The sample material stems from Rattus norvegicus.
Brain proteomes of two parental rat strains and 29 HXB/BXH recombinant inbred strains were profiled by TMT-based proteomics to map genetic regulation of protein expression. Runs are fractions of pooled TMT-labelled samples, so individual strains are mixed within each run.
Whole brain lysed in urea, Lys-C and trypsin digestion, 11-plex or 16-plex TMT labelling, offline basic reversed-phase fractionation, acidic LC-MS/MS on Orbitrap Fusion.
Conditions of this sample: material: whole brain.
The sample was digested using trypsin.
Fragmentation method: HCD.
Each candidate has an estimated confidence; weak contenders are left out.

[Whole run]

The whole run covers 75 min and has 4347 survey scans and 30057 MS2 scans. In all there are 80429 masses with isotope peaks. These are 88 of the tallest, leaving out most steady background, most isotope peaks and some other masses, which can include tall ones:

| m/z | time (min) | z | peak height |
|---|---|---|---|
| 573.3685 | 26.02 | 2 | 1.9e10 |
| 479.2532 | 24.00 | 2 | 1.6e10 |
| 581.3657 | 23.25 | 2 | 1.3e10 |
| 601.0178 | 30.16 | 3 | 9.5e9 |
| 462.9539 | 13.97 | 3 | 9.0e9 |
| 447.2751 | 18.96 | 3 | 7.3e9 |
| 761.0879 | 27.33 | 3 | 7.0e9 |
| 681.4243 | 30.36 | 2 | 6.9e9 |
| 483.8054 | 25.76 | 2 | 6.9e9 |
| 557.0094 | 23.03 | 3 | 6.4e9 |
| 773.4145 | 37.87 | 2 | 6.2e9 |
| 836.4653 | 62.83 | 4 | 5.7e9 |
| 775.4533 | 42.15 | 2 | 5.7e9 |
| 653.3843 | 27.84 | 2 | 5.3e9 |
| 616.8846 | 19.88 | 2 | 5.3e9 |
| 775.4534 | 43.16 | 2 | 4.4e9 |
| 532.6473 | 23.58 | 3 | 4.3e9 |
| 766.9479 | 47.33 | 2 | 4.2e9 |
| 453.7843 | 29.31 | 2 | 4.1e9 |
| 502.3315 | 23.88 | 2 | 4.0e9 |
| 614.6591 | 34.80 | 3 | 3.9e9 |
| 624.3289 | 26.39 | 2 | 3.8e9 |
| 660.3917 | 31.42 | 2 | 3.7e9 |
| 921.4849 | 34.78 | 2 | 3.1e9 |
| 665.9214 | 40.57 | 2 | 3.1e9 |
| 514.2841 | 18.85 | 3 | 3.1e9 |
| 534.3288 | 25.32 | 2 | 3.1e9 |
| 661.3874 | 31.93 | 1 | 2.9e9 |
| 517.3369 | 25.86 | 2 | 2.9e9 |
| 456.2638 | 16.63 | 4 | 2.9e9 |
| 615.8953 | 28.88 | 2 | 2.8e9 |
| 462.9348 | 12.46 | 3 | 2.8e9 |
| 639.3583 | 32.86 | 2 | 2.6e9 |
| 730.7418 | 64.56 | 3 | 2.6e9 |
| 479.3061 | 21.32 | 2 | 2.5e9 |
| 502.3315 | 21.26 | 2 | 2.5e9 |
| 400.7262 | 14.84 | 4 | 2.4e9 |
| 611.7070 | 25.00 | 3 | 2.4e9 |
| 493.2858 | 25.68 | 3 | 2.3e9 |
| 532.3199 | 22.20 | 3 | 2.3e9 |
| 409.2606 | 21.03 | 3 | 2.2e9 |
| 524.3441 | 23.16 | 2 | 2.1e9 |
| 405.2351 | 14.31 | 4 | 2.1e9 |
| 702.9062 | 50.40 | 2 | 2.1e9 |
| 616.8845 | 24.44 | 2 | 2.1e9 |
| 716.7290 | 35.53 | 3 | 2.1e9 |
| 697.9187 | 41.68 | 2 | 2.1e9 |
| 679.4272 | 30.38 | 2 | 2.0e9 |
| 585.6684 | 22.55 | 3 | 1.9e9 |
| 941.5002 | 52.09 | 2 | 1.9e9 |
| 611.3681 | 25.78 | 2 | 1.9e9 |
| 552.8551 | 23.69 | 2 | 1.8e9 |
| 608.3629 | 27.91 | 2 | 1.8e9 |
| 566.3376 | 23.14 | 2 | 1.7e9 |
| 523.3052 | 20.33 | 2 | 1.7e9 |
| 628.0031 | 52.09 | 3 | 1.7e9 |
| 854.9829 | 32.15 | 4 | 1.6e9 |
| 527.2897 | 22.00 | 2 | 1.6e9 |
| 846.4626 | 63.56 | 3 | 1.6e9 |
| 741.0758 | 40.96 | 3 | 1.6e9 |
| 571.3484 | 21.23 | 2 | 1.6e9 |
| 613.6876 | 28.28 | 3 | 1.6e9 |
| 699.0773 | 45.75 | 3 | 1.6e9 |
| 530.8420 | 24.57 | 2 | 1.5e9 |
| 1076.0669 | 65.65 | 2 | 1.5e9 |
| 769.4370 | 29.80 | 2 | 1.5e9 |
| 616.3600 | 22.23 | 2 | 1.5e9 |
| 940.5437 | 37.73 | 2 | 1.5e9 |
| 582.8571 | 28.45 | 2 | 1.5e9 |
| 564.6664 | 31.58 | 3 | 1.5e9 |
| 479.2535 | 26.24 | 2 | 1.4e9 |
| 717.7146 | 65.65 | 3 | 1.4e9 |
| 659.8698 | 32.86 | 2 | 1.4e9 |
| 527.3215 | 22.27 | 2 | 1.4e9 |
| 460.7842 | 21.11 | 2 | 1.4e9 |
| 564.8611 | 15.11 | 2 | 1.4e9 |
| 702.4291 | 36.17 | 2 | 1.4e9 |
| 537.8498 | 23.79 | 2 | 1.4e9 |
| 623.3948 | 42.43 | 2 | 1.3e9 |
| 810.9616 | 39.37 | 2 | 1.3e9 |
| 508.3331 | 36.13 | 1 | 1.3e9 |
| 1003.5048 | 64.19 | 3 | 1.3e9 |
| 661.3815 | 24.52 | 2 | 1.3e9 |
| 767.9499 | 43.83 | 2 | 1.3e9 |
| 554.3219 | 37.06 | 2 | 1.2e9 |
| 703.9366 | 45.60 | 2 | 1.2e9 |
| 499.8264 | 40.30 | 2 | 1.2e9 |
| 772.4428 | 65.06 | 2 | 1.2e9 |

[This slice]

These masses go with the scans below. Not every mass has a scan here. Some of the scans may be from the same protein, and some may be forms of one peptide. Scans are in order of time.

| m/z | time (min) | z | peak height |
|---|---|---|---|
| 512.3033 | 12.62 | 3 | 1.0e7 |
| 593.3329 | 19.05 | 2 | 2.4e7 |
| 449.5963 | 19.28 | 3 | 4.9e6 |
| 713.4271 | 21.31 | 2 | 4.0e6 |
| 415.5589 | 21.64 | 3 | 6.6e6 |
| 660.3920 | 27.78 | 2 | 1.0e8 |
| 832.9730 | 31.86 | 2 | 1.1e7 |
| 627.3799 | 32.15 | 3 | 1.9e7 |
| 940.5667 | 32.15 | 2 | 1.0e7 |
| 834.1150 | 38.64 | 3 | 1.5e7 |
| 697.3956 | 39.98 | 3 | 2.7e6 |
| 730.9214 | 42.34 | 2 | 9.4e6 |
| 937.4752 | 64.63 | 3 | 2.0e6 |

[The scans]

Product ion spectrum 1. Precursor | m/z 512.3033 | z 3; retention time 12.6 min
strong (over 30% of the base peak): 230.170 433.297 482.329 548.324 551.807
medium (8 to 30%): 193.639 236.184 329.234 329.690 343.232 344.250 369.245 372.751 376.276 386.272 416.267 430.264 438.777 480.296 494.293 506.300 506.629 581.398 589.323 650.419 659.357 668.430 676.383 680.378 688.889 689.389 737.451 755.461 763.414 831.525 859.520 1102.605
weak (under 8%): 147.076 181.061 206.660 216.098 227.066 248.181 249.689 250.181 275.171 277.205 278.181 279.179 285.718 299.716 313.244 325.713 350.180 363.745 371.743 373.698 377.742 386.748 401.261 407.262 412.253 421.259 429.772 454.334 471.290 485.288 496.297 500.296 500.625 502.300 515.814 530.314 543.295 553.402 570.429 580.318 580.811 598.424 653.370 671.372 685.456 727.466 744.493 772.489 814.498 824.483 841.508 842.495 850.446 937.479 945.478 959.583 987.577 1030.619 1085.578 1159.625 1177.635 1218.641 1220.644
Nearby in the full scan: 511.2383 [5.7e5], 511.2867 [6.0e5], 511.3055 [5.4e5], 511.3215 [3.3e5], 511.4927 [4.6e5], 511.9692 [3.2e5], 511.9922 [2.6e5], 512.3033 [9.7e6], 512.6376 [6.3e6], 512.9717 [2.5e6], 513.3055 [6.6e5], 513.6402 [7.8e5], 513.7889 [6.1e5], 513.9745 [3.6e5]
Putative IDs:
1. (tmt)-RIVSSSQDGK(tmt) (almost certain, 99%)
Labelled peaks: b1(2+) = 193.64, SQ internal = 216.10, intact tag = 230.17, b2(2+) = 250.18, b3(2+) = 299.72, y4-H2O(2+) = 329.69, b4(2+) = 343.23, y5-NH3(2+) = 373.70, y1 = 376.28, b5-H2O(2+) = 377.74, b1 = 386.27, b5(2+) = 386.75, y2-NH3 = 416.27, b6-H2O(2+) = 421.26, b6(2+) = 430.26, y2 = 433.30, b2-NH3 = 482.33, b7-H2O(2+) = 485.29, b7(2+) = 494.29, p-H2O(3+) = 506.30, p-NH3(3+) = 506.63, y3-H2O = 530.31, b8-NH3(2+) = 543.30, y3 = 548.32, b8(2+) = 551.81, a3 = 570.43, b9(2+) = 580.32, b3-NH3 = 581.40, b3 = 598.42, y4-NH3 = 659.36, b4-NH3 = 668.43, y4 = 676.38, b4 = 685.46, a5 = 744.49, b5-NH3 = 755.46, y5 = 763.41, b5 = 772.49, a6 = 831.53, b6-H2O = 841.51, b6-NH3 = 842.50, y6 = 850.45, b6 = 859.52, y7 = 937.48, a7 = 959.58, b7 = 987.58, b8-NH3 = 1085.58, b8 = 1102.61, b9 = 1159.63

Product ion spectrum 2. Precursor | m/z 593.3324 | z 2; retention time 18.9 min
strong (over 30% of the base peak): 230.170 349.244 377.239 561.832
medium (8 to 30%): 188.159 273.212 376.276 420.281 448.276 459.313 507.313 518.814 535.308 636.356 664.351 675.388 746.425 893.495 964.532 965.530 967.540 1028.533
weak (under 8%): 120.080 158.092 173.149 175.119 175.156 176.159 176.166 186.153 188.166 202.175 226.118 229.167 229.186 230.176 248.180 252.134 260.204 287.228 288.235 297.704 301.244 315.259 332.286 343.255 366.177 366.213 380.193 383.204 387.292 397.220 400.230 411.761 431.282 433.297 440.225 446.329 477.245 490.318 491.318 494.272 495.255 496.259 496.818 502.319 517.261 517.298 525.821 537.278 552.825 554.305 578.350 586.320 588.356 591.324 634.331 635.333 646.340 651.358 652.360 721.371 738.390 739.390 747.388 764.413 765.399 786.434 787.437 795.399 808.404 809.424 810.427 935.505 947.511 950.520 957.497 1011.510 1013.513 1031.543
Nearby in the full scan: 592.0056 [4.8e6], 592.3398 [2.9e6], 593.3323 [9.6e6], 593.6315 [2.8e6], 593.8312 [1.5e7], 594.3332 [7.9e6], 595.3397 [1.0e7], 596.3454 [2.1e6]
Putative IDs:
1. (tmt)-FASPPGPQR (almost certain, 99%)
Labelled peaks: imm F = 120.08, y1-NH3 = 158.09, y1 = 175.12, intact tag = 230.17, PPG internal = 252.13, a1 = 349.24, b1 = 377.24, PGPQ internal = 380.19, y3-NH3 = 383.20, y3 = 400.23, a2 = 420.28, y4-NH3 = 440.23, b2 = 448.28, PPGPQ internal = 477.25, a3 = 507.31, b3-H2O = 517.30, b3 = 535.31, y5-NH3 = 537.28, y5 = 554.31, y6-NH3 = 634.33, y6 = 651.36, y7 = 738.39, b6 = 786.43, y8 = 809.42

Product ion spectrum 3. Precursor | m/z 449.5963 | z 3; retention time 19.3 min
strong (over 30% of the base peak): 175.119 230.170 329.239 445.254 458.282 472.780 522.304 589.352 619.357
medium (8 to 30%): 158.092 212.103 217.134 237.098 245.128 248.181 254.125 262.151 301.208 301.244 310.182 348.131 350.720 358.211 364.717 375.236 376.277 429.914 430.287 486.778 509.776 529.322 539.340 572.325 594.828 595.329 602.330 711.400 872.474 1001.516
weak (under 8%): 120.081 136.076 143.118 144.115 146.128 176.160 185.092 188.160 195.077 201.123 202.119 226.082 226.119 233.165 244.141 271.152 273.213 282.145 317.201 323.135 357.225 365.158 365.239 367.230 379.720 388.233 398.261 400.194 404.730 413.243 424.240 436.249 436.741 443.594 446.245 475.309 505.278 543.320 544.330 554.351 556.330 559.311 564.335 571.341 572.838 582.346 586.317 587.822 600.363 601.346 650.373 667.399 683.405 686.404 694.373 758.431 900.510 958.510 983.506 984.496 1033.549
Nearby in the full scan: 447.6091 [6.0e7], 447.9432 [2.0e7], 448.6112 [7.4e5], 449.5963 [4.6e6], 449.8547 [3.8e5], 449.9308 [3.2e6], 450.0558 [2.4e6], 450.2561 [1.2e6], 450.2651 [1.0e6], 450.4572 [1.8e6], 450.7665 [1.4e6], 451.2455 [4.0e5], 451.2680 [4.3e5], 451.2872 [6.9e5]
Putative IDs:
1. (tmt)-VENRPFLSR (almost certain, 99%)
Labelled peaks: imm F = 120.08, y1-NH3 = 158.09, y1 = 175.12, LS internal = 201.12, intact tag = 230.17, y2-H2O = 244.14, y2-NH3 = 245.13, y2 = 262.15, NR internal = 271.15, a1 = 301.24, y5(2+) = 310.18, b1 = 329.24, y3-H2O = 357.23, y3-NH3 = 358.21, b4(2+) = 364.72, y3 = 375.24, y6-NH3(2+) = 379.72, y6(2+) = 388.23, ENR internal = 400.19, b5-NH3(2+) = 404.73, b5(2+) = 413.24, a2 = 430.29, y7-H2O(2+) = 436.25, y7-NH3(2+) = 436.74, p-H2O(3+) = 443.59, y7(2+) = 445.25, b2 = 458.28, b6(2+) = 486.78, y4-NH3 = 505.28, y8(2+) = 509.78, y4 = 522.30, b7(2+) = 543.32, a3 = 544.33, b3 = 572.33, y5-H2O = 601.35, y5-NH3 = 602.33, y5 = 619.36, b4-NH3 = 711.40, y6-NH3 = 758.43, y7-NH3 = 872.47, y8-NH3 = 1001.52

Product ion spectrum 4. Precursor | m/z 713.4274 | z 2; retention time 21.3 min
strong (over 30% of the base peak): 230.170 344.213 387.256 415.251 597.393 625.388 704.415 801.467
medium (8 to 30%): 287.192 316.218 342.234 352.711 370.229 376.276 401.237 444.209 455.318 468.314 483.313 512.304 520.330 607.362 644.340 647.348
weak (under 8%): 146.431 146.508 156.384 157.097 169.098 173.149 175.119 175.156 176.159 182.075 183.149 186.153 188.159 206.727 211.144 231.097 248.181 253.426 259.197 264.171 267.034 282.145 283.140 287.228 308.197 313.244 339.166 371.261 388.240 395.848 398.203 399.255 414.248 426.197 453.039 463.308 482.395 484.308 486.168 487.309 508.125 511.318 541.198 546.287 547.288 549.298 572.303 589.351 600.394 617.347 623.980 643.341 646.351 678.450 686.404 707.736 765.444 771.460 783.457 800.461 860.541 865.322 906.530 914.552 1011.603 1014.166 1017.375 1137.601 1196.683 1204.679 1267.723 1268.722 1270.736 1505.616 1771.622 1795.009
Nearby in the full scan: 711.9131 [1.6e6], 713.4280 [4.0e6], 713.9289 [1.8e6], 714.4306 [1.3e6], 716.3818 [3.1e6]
Putative IDs:
1. (tmt)-GGAPLPPSGSK(tmt) (almost certain, 99%)
Labelled peaks: AP internal = 169.10, PL-CO internal = 183.15, PL internal = 211.14, intact tag = 230.17, a1 = 259.20, PPS internal = 282.15, b1 = 287.19, PLP internal = 308.20, a2 = 316.22, PPSG internal = 339.17, b2 = 344.21, y5(2+) = 352.71, y1 = 376.28, a3 = 387.26, y6(2+) = 401.24, b3 = 415.25, PPSGS internal = 426.20, y2 = 463.31, a4 = 484.31, b4 = 512.30, y3 = 520.33, y4-H2O = 589.35, a5 = 597.39, y4 = 607.36, b5 = 625.39, y5-H2O = 686.40, y5 = 704.42, y6-H2O = 783.46, y6 = 801.47, b8 = 906.53, y7 = 914.55, y8 = 1011.60

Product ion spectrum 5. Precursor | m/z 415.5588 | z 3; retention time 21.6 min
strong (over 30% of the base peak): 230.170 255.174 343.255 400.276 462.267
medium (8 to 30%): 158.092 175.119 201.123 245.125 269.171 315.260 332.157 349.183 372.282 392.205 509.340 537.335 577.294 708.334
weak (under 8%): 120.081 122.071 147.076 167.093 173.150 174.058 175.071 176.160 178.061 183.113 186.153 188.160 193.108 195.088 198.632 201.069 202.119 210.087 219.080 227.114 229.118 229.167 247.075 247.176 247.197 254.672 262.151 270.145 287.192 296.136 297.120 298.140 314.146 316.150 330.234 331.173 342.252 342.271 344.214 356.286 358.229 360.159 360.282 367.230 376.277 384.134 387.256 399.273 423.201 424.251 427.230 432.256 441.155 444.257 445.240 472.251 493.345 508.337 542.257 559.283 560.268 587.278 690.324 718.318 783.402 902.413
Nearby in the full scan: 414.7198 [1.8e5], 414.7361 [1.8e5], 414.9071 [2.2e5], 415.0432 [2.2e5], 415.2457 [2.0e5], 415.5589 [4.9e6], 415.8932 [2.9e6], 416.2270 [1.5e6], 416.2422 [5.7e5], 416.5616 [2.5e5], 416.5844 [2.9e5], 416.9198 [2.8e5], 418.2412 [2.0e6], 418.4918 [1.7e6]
Putative IDs:
1. (tmt)-LGHMDLSSR (almost certain, 99%)
Labelled peaks: SS-CO internal = 147.08, y1-NH3 = 158.09, GH-CO internal = 167.09, SS internal = 175.07, y1 = 175.12, LS-H2O internal = 183.11, GH internal = 195.09, LS internal = 201.12, MD-CO internal = 219.08, DL internal = 229.12, intact tag = 230.17, y2-NH3 = 245.13, MD internal = 247.08, y2 = 262.15, b3(2+) = 269.17, DLS-H2O internal = 298.14, a1 = 315.26, DLS internal = 316.15, y3-H2O = 331.17, y3-NH3 = 332.16, b1 = 343.26, y3 = 349.18, MDL internal = 360.16, a2 = 372.28, HMD internal = 384.13, b5(2+) = 392.21, b2 = 400.28, y7(2+) = 423.20, GHMD internal = 441.16, y4-H2O = 444.26, y4-NH3 = 445.24, y4 = 462.27, a3 = 509.34, b3 = 537.34, y5-H2O = 559.28, y5-NH3 = 560.27, y5 = 577.29, y6-H2O = 690.32, y6 = 708.33, b5 = 783.40, y8 = 902.41

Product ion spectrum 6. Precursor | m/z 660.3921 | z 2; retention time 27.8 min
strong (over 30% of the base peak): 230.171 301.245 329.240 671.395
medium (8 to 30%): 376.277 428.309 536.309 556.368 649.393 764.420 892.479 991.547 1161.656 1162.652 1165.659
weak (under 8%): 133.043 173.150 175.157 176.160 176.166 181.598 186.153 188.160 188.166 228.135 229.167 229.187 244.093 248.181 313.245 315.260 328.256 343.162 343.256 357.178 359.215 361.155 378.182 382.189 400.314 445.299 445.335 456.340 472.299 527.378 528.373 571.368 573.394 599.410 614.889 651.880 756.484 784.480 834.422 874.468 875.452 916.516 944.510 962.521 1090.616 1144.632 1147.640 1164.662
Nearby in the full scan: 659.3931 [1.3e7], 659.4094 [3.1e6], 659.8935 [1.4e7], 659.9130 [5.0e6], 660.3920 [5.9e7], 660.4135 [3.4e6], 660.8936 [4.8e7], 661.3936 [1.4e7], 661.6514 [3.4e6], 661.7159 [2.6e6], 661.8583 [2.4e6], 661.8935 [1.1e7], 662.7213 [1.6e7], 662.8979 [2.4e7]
Putative IDs:
1. (tmt)-VVQDLC(cam)K(tmt) (highly likely, 85%)
2. (tmt)-VVQDIC(cam)K(tmt) (less likely, 10%)
Labelled peaks (first sequence): imm C(cam) = 133.04, VQ internal = 228.14, intact tag = 230.17, QD internal = 244.09, a1 = 301.25, b1 = 329.24, VQD internal = 343.16, QDL internal = 357.18, y1 = 376.28, a2 = 400.31, b2 = 428.31, a3 = 528.37, y2 = 536.31, b3 = 556.37, y3 = 649.39, p-NH3(2+) = 651.88, b4 = 671.40, a5 = 756.48, y4 = 764.42, b5 = 784.48, y5-H2O = 874.47, y5-NH3 = 875.45, y5 = 892.48, a6 = 916.52, b6 = 944.51, y6 = 991.55

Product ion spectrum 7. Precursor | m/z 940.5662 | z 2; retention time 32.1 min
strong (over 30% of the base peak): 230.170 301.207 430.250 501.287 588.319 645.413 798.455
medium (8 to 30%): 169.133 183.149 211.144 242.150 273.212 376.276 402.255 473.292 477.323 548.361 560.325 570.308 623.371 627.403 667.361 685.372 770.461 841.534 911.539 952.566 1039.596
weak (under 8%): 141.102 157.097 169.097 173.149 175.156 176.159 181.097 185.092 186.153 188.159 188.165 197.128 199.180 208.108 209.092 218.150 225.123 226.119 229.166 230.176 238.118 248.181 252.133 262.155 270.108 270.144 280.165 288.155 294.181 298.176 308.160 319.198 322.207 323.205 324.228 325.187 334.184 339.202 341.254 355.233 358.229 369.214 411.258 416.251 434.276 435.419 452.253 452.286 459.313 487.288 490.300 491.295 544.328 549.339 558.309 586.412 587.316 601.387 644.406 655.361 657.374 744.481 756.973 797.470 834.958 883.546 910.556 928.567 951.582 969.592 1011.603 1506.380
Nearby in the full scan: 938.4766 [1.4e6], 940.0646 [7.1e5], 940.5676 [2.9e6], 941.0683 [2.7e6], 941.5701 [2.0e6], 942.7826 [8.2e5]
Putative IDs:
1. (tmt)-AEASPIIQPVPATK(tmt) (almost certain, 99%)
Labelled peaks: PA-CO internal = 141.10, SP-CO internal = 157.10, PA internal = 169.10, PV-CO internal = 169.13, PI-CO internal = 183.15, SP internal = 185.09, PV internal = 197.13, PI internal = 211.14, QP internal = 226.12, intact tag = 230.17, IQ internal = 242.15, PAT-H2O internal = 252.13, PAT internal = 270.14, a1 = 273.21, SPI-H2O internal = 280.17, PVP internal = 294.18, SPI internal = 298.18, b1 = 301.21, PII internal = 324.23, QPV internal = 325.19, IQP internal = 339.20, IIQ internal = 355.23, ASPI internal = 369.21, y1 = 376.28, a2 = 402.26, SPII internal = 411.26, b2 = 430.25, PIIQ internal = 452.29, y2-H2O = 459.31, a3 = 473.29, y2 = 477.32, b3 = 501.29, y3 = 548.36, PIIQP internal = 549.34, a4 = 560.33, b4-H2O = 570.31, b4 = 588.32, y4-H2O = 627.40, y4 = 645.41, a5 = 657.37, b5-H2O = 667.36, b5 = 685.37, y5 = 744.48, a6 = 770.46, b6 = 798.46, y6 = 841.53, a7 = 883.55, b7 = 911.54, y7-H2O = 951.58, y7-NH3 = 952.57, y7 = 969.59, a8 = 1011.60, b8 = 1039.60

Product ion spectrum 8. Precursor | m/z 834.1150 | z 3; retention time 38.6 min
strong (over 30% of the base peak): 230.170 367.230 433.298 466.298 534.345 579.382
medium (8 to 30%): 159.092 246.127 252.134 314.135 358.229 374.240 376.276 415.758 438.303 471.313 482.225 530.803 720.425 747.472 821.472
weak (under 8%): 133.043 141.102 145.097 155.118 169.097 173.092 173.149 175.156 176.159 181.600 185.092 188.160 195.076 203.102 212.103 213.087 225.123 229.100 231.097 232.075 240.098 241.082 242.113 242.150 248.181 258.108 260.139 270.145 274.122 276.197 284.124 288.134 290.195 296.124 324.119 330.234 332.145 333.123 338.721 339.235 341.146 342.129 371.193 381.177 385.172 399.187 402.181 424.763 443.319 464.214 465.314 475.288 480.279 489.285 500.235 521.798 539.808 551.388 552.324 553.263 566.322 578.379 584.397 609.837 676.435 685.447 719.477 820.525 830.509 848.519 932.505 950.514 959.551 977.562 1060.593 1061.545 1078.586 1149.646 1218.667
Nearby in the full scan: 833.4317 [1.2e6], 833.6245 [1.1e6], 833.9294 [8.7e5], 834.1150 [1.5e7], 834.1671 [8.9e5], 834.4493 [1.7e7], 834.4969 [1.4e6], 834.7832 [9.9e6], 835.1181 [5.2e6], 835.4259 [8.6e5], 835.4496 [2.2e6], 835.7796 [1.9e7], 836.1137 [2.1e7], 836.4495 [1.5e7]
Putative IDs:
1. (tmt)-HVLPATETAC(cam)LQETWTGK(tmt) (almost certain, 99%)
Labelled peaks: imm C(cam) = 133.04, PA-CO internal = 141.10, AT-CO internal = 145.10, imm W = 159.09, PA internal = 169.10, AT internal = 173.09, TE-CO internal = 203.10, TE-H2O internal = 213.09, intact tag = 230.17, TE internal = 231.10, AC(cam) internal = 232.08, QE-H2O internal = 240.10, LQ internal = 242.15, C(cam)L-CO internal = 246.13, PAT-H2O internal = 252.13, QE internal = 258.11, TW-CO internal = 260.14, PAT internal = 270.15, C(cam)L internal = 274.12, TW internal = 288.13, b3(2+) = 290.20, TET-H2O internal = 314.14, TET internal = 332.15, TAC(cam) internal = 333.12, b4(2+) = 338.72, a1 = 339.24, b1 = 367.23, LQE internal = 371.19, b5(2+) = 374.24, y1 = 376.28, PATE internal = 399.19, C(cam)LQ internal = 402.18, b6-H2O(2+) = 415.76, b6(2+) = 424.76, y2 = 433.30, a2 = 438.30, b2 = 466.30, b7-H2O(2+) = 480.28, b7(2+) = 489.29, PATET internal = 500.24, b8-H2O(2+) = 530.80, y3 = 534.35, b8(2+) = 539.81, a3 = 551.39, b9-H2O(2+) = 566.32, b3 = 579.38, b4 = 676.44, a5 = 719.48, y4 = 720.43, b5 = 747.47, a6 = 820.53, y5 = 821.47, b6-H2O = 830.51, b6 = 848.52, y6-H2O = 932.51, y6 = 950.51, b7-H2O = 959.55, b7 = 977.56, b8-H2O = 1060.59, y7-NH3 = 1061.55, b9 = 1149.65

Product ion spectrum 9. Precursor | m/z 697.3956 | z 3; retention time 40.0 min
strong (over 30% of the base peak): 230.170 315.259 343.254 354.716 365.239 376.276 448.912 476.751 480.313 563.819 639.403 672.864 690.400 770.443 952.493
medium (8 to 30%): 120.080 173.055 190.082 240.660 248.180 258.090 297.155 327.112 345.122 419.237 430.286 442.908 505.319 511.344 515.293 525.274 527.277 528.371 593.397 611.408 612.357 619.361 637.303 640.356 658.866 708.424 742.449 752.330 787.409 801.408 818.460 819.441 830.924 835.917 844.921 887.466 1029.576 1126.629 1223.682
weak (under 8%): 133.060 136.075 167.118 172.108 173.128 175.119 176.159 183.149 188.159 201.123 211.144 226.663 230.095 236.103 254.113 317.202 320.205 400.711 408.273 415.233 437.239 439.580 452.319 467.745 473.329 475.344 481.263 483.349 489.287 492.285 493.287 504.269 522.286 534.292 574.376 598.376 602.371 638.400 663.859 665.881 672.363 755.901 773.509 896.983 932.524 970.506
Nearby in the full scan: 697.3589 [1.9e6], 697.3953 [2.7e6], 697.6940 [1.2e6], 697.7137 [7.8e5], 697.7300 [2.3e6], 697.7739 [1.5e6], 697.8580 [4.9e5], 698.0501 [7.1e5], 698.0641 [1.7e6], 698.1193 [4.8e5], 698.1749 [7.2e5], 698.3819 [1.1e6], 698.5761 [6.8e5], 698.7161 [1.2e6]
Putative IDs:
1. (tmt)-LPAQMPPPPLEANEK(tmt) (almost certain, 99%)
Labelled peaks: intact tag = 230.17, PAQ internal = 297.16, a1 = 315.26, b1 = 343.25, y1 = 376.28, PPLE internal = 437.24, a3 = 483.35, y2 = 505.32, b3 = 511.34, y7(2+) = 515.29, PPPLE internal = 534.29, y8(2+) = 563.82, a4 = 611.41, y3 = 619.36, b4 = 639.40, y4 = 690.40, a5 = 742.45, b5 = 770.44, y5 = 819.44, y6 = 932.52, y7 = 1029.58, y8 = 1126.63, y9 = 1223.68

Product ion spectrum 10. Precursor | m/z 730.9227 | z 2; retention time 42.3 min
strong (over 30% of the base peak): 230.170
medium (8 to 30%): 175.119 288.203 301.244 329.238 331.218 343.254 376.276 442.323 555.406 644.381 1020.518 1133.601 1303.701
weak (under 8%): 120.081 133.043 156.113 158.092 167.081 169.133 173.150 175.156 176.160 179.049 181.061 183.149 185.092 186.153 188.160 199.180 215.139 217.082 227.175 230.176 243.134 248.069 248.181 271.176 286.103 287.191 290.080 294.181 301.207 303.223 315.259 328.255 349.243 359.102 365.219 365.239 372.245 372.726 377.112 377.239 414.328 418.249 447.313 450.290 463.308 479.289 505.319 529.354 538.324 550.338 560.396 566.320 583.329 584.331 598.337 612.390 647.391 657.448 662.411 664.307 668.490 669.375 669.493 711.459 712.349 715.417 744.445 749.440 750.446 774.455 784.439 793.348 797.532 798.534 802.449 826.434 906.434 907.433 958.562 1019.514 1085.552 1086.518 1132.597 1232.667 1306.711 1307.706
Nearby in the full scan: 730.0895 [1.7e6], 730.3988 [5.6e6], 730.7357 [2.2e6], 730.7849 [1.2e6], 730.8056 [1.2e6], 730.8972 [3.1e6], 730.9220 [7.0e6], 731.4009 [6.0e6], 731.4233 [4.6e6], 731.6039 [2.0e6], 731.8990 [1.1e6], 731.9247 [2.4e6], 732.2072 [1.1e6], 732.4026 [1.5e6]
Putative IDs:
1. (tmt)-VILIEC(cam)SELR (almost certain, 99%)
Labelled peaks: imm C(cam) = 133.04, y1-NH3 = 158.09, y1 = 175.12, intact tag = 230.17, y2-NH3 = 271.18, y2 = 288.20, a1 = 301.24, b1 = 329.24, EC(cam)S-H2O internal = 359.10, EC(cam)S internal = 377.11, a2 = 414.33, b2 = 442.32, b3 = 555.41, y5 = 664.31, b4 = 668.49, y6 = 793.35, b5 = 797.53, y7 = 906.43, y8 = 1019.51, y9 = 1132.60

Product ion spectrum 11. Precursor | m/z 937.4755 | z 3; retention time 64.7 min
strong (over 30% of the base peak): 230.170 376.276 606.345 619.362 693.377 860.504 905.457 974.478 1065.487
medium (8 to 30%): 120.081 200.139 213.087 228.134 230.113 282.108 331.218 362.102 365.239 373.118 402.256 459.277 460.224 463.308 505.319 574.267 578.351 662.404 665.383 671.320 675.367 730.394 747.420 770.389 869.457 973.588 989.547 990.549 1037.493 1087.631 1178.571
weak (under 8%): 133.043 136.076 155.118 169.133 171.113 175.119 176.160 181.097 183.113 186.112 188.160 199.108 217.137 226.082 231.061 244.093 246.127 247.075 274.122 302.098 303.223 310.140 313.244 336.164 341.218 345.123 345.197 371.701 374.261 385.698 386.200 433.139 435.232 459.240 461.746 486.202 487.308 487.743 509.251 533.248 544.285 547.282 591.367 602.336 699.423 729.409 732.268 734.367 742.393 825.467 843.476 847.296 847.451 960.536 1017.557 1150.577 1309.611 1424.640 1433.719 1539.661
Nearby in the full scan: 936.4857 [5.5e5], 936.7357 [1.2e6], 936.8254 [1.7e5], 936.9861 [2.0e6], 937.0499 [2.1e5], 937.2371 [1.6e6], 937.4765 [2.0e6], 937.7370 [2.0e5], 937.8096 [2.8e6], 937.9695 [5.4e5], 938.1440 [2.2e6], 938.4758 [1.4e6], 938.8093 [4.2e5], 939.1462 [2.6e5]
Putative IDs:
1. (tmt)-TAGFSPDC(cam)IMDDAINILQNEK(tmt) (almost certain, 99%)
Labelled peaks: imm F = 120.08, imm C(cam) = 133.04, IN-CO internal = 200.14, PD internal = 213.09, NE-H2O internal = 226.08, IN internal = 228.13, intact tag = 230.17, DD internal = 231.06, NE internal = 244.09, C(cam)I-CO internal = 246.13, MD internal = 247.08, C(cam)I internal = 274.12, DDA internal = 302.10, a1 = 303.22, b1 = 331.22, INI internal = 341.22, MDD internal = 362.10, PDC(cam) internal = 373.12, a2 = 374.26, y1 = 376.28, b2 = 402.26, MDDA internal = 433.14, b3 = 459.28, PDC(cam)I internal = 486.20, y2-H2O = 487.31, y2 = 505.32, a4 = 578.35, y3-NH3 = 602.34, b4 = 606.35, y3 = 619.36, a5 = 665.38, b5-H2O = 675.37, b5 = 693.38, y4-H2O = 729.41, y4-NH3 = 730.39, PDC(cam)IMD internal = 732.27, y4 = 747.42, y5-NH3 = 843.48, y5 = 860.50, b7 = 905.46, y6 = 973.59, a8 = 1037.49, b8 = 1065.49, y7 = 1087.63, a9 = 1150.58, b9 = 1178.57, b10 = 1309.61, b11 = 1424.64, b12 = 1539.66

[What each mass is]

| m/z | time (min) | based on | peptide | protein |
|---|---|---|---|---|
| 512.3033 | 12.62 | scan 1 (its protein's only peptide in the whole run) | (tmt)-RIVSSSQDGK(tmt) | Gnb5 (rests on one peptide) |
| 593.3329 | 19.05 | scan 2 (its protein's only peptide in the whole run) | (tmt)-FASPPGPQR | Epb41l1 (or a close relative) (rests on one peptide) |
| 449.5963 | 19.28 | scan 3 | (tmt)-VENRPFLSR | Ntm |
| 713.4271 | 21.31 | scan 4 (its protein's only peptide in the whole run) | (tmt)-GGAPLPPSGSK(tmt) | Slc32a1 (rests on one peptide) |
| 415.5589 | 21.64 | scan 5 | (tmt)-LGHMDLSSR | Lnpep |
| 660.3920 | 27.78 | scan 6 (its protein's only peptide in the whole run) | (tmt)-VVQDLC(cam)K(tmt) | Etfa (rests on one peptide) |
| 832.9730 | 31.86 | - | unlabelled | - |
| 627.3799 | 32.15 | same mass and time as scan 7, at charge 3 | (tmt)-AEASPIIQPVPATK(tmt) | Usp8 |
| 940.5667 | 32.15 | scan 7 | (tmt)-AEASPIIQPVPATK(tmt) | Usp8 |
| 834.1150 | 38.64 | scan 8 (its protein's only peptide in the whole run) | (tmt)-HVLPATETAC(cam)LQETWTGK(tmt) | Cnpy4 (rests on one peptide) |
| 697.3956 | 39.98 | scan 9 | (tmt)-LPAQMPPPPLEANEK(tmt) | Usp8 |
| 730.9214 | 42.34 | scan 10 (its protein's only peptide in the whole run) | (tmt)-VILIEC(cam)SELR | Il1rapl1 (rests on one peptide) |
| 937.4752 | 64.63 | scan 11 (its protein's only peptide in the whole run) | (tmt)-TAGFSPDC(cam)IMDDAINILQNEK(tmt) | Ints4 (rests on one peptide) |

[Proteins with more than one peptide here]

- Scans 7 and 9: 2 peptides of Ubiquitin carboxyl-terminal hydrolase 8 (Usp8, D3ZN39). These scans cover residues 347-361 and 389-402 of its 1081 residues.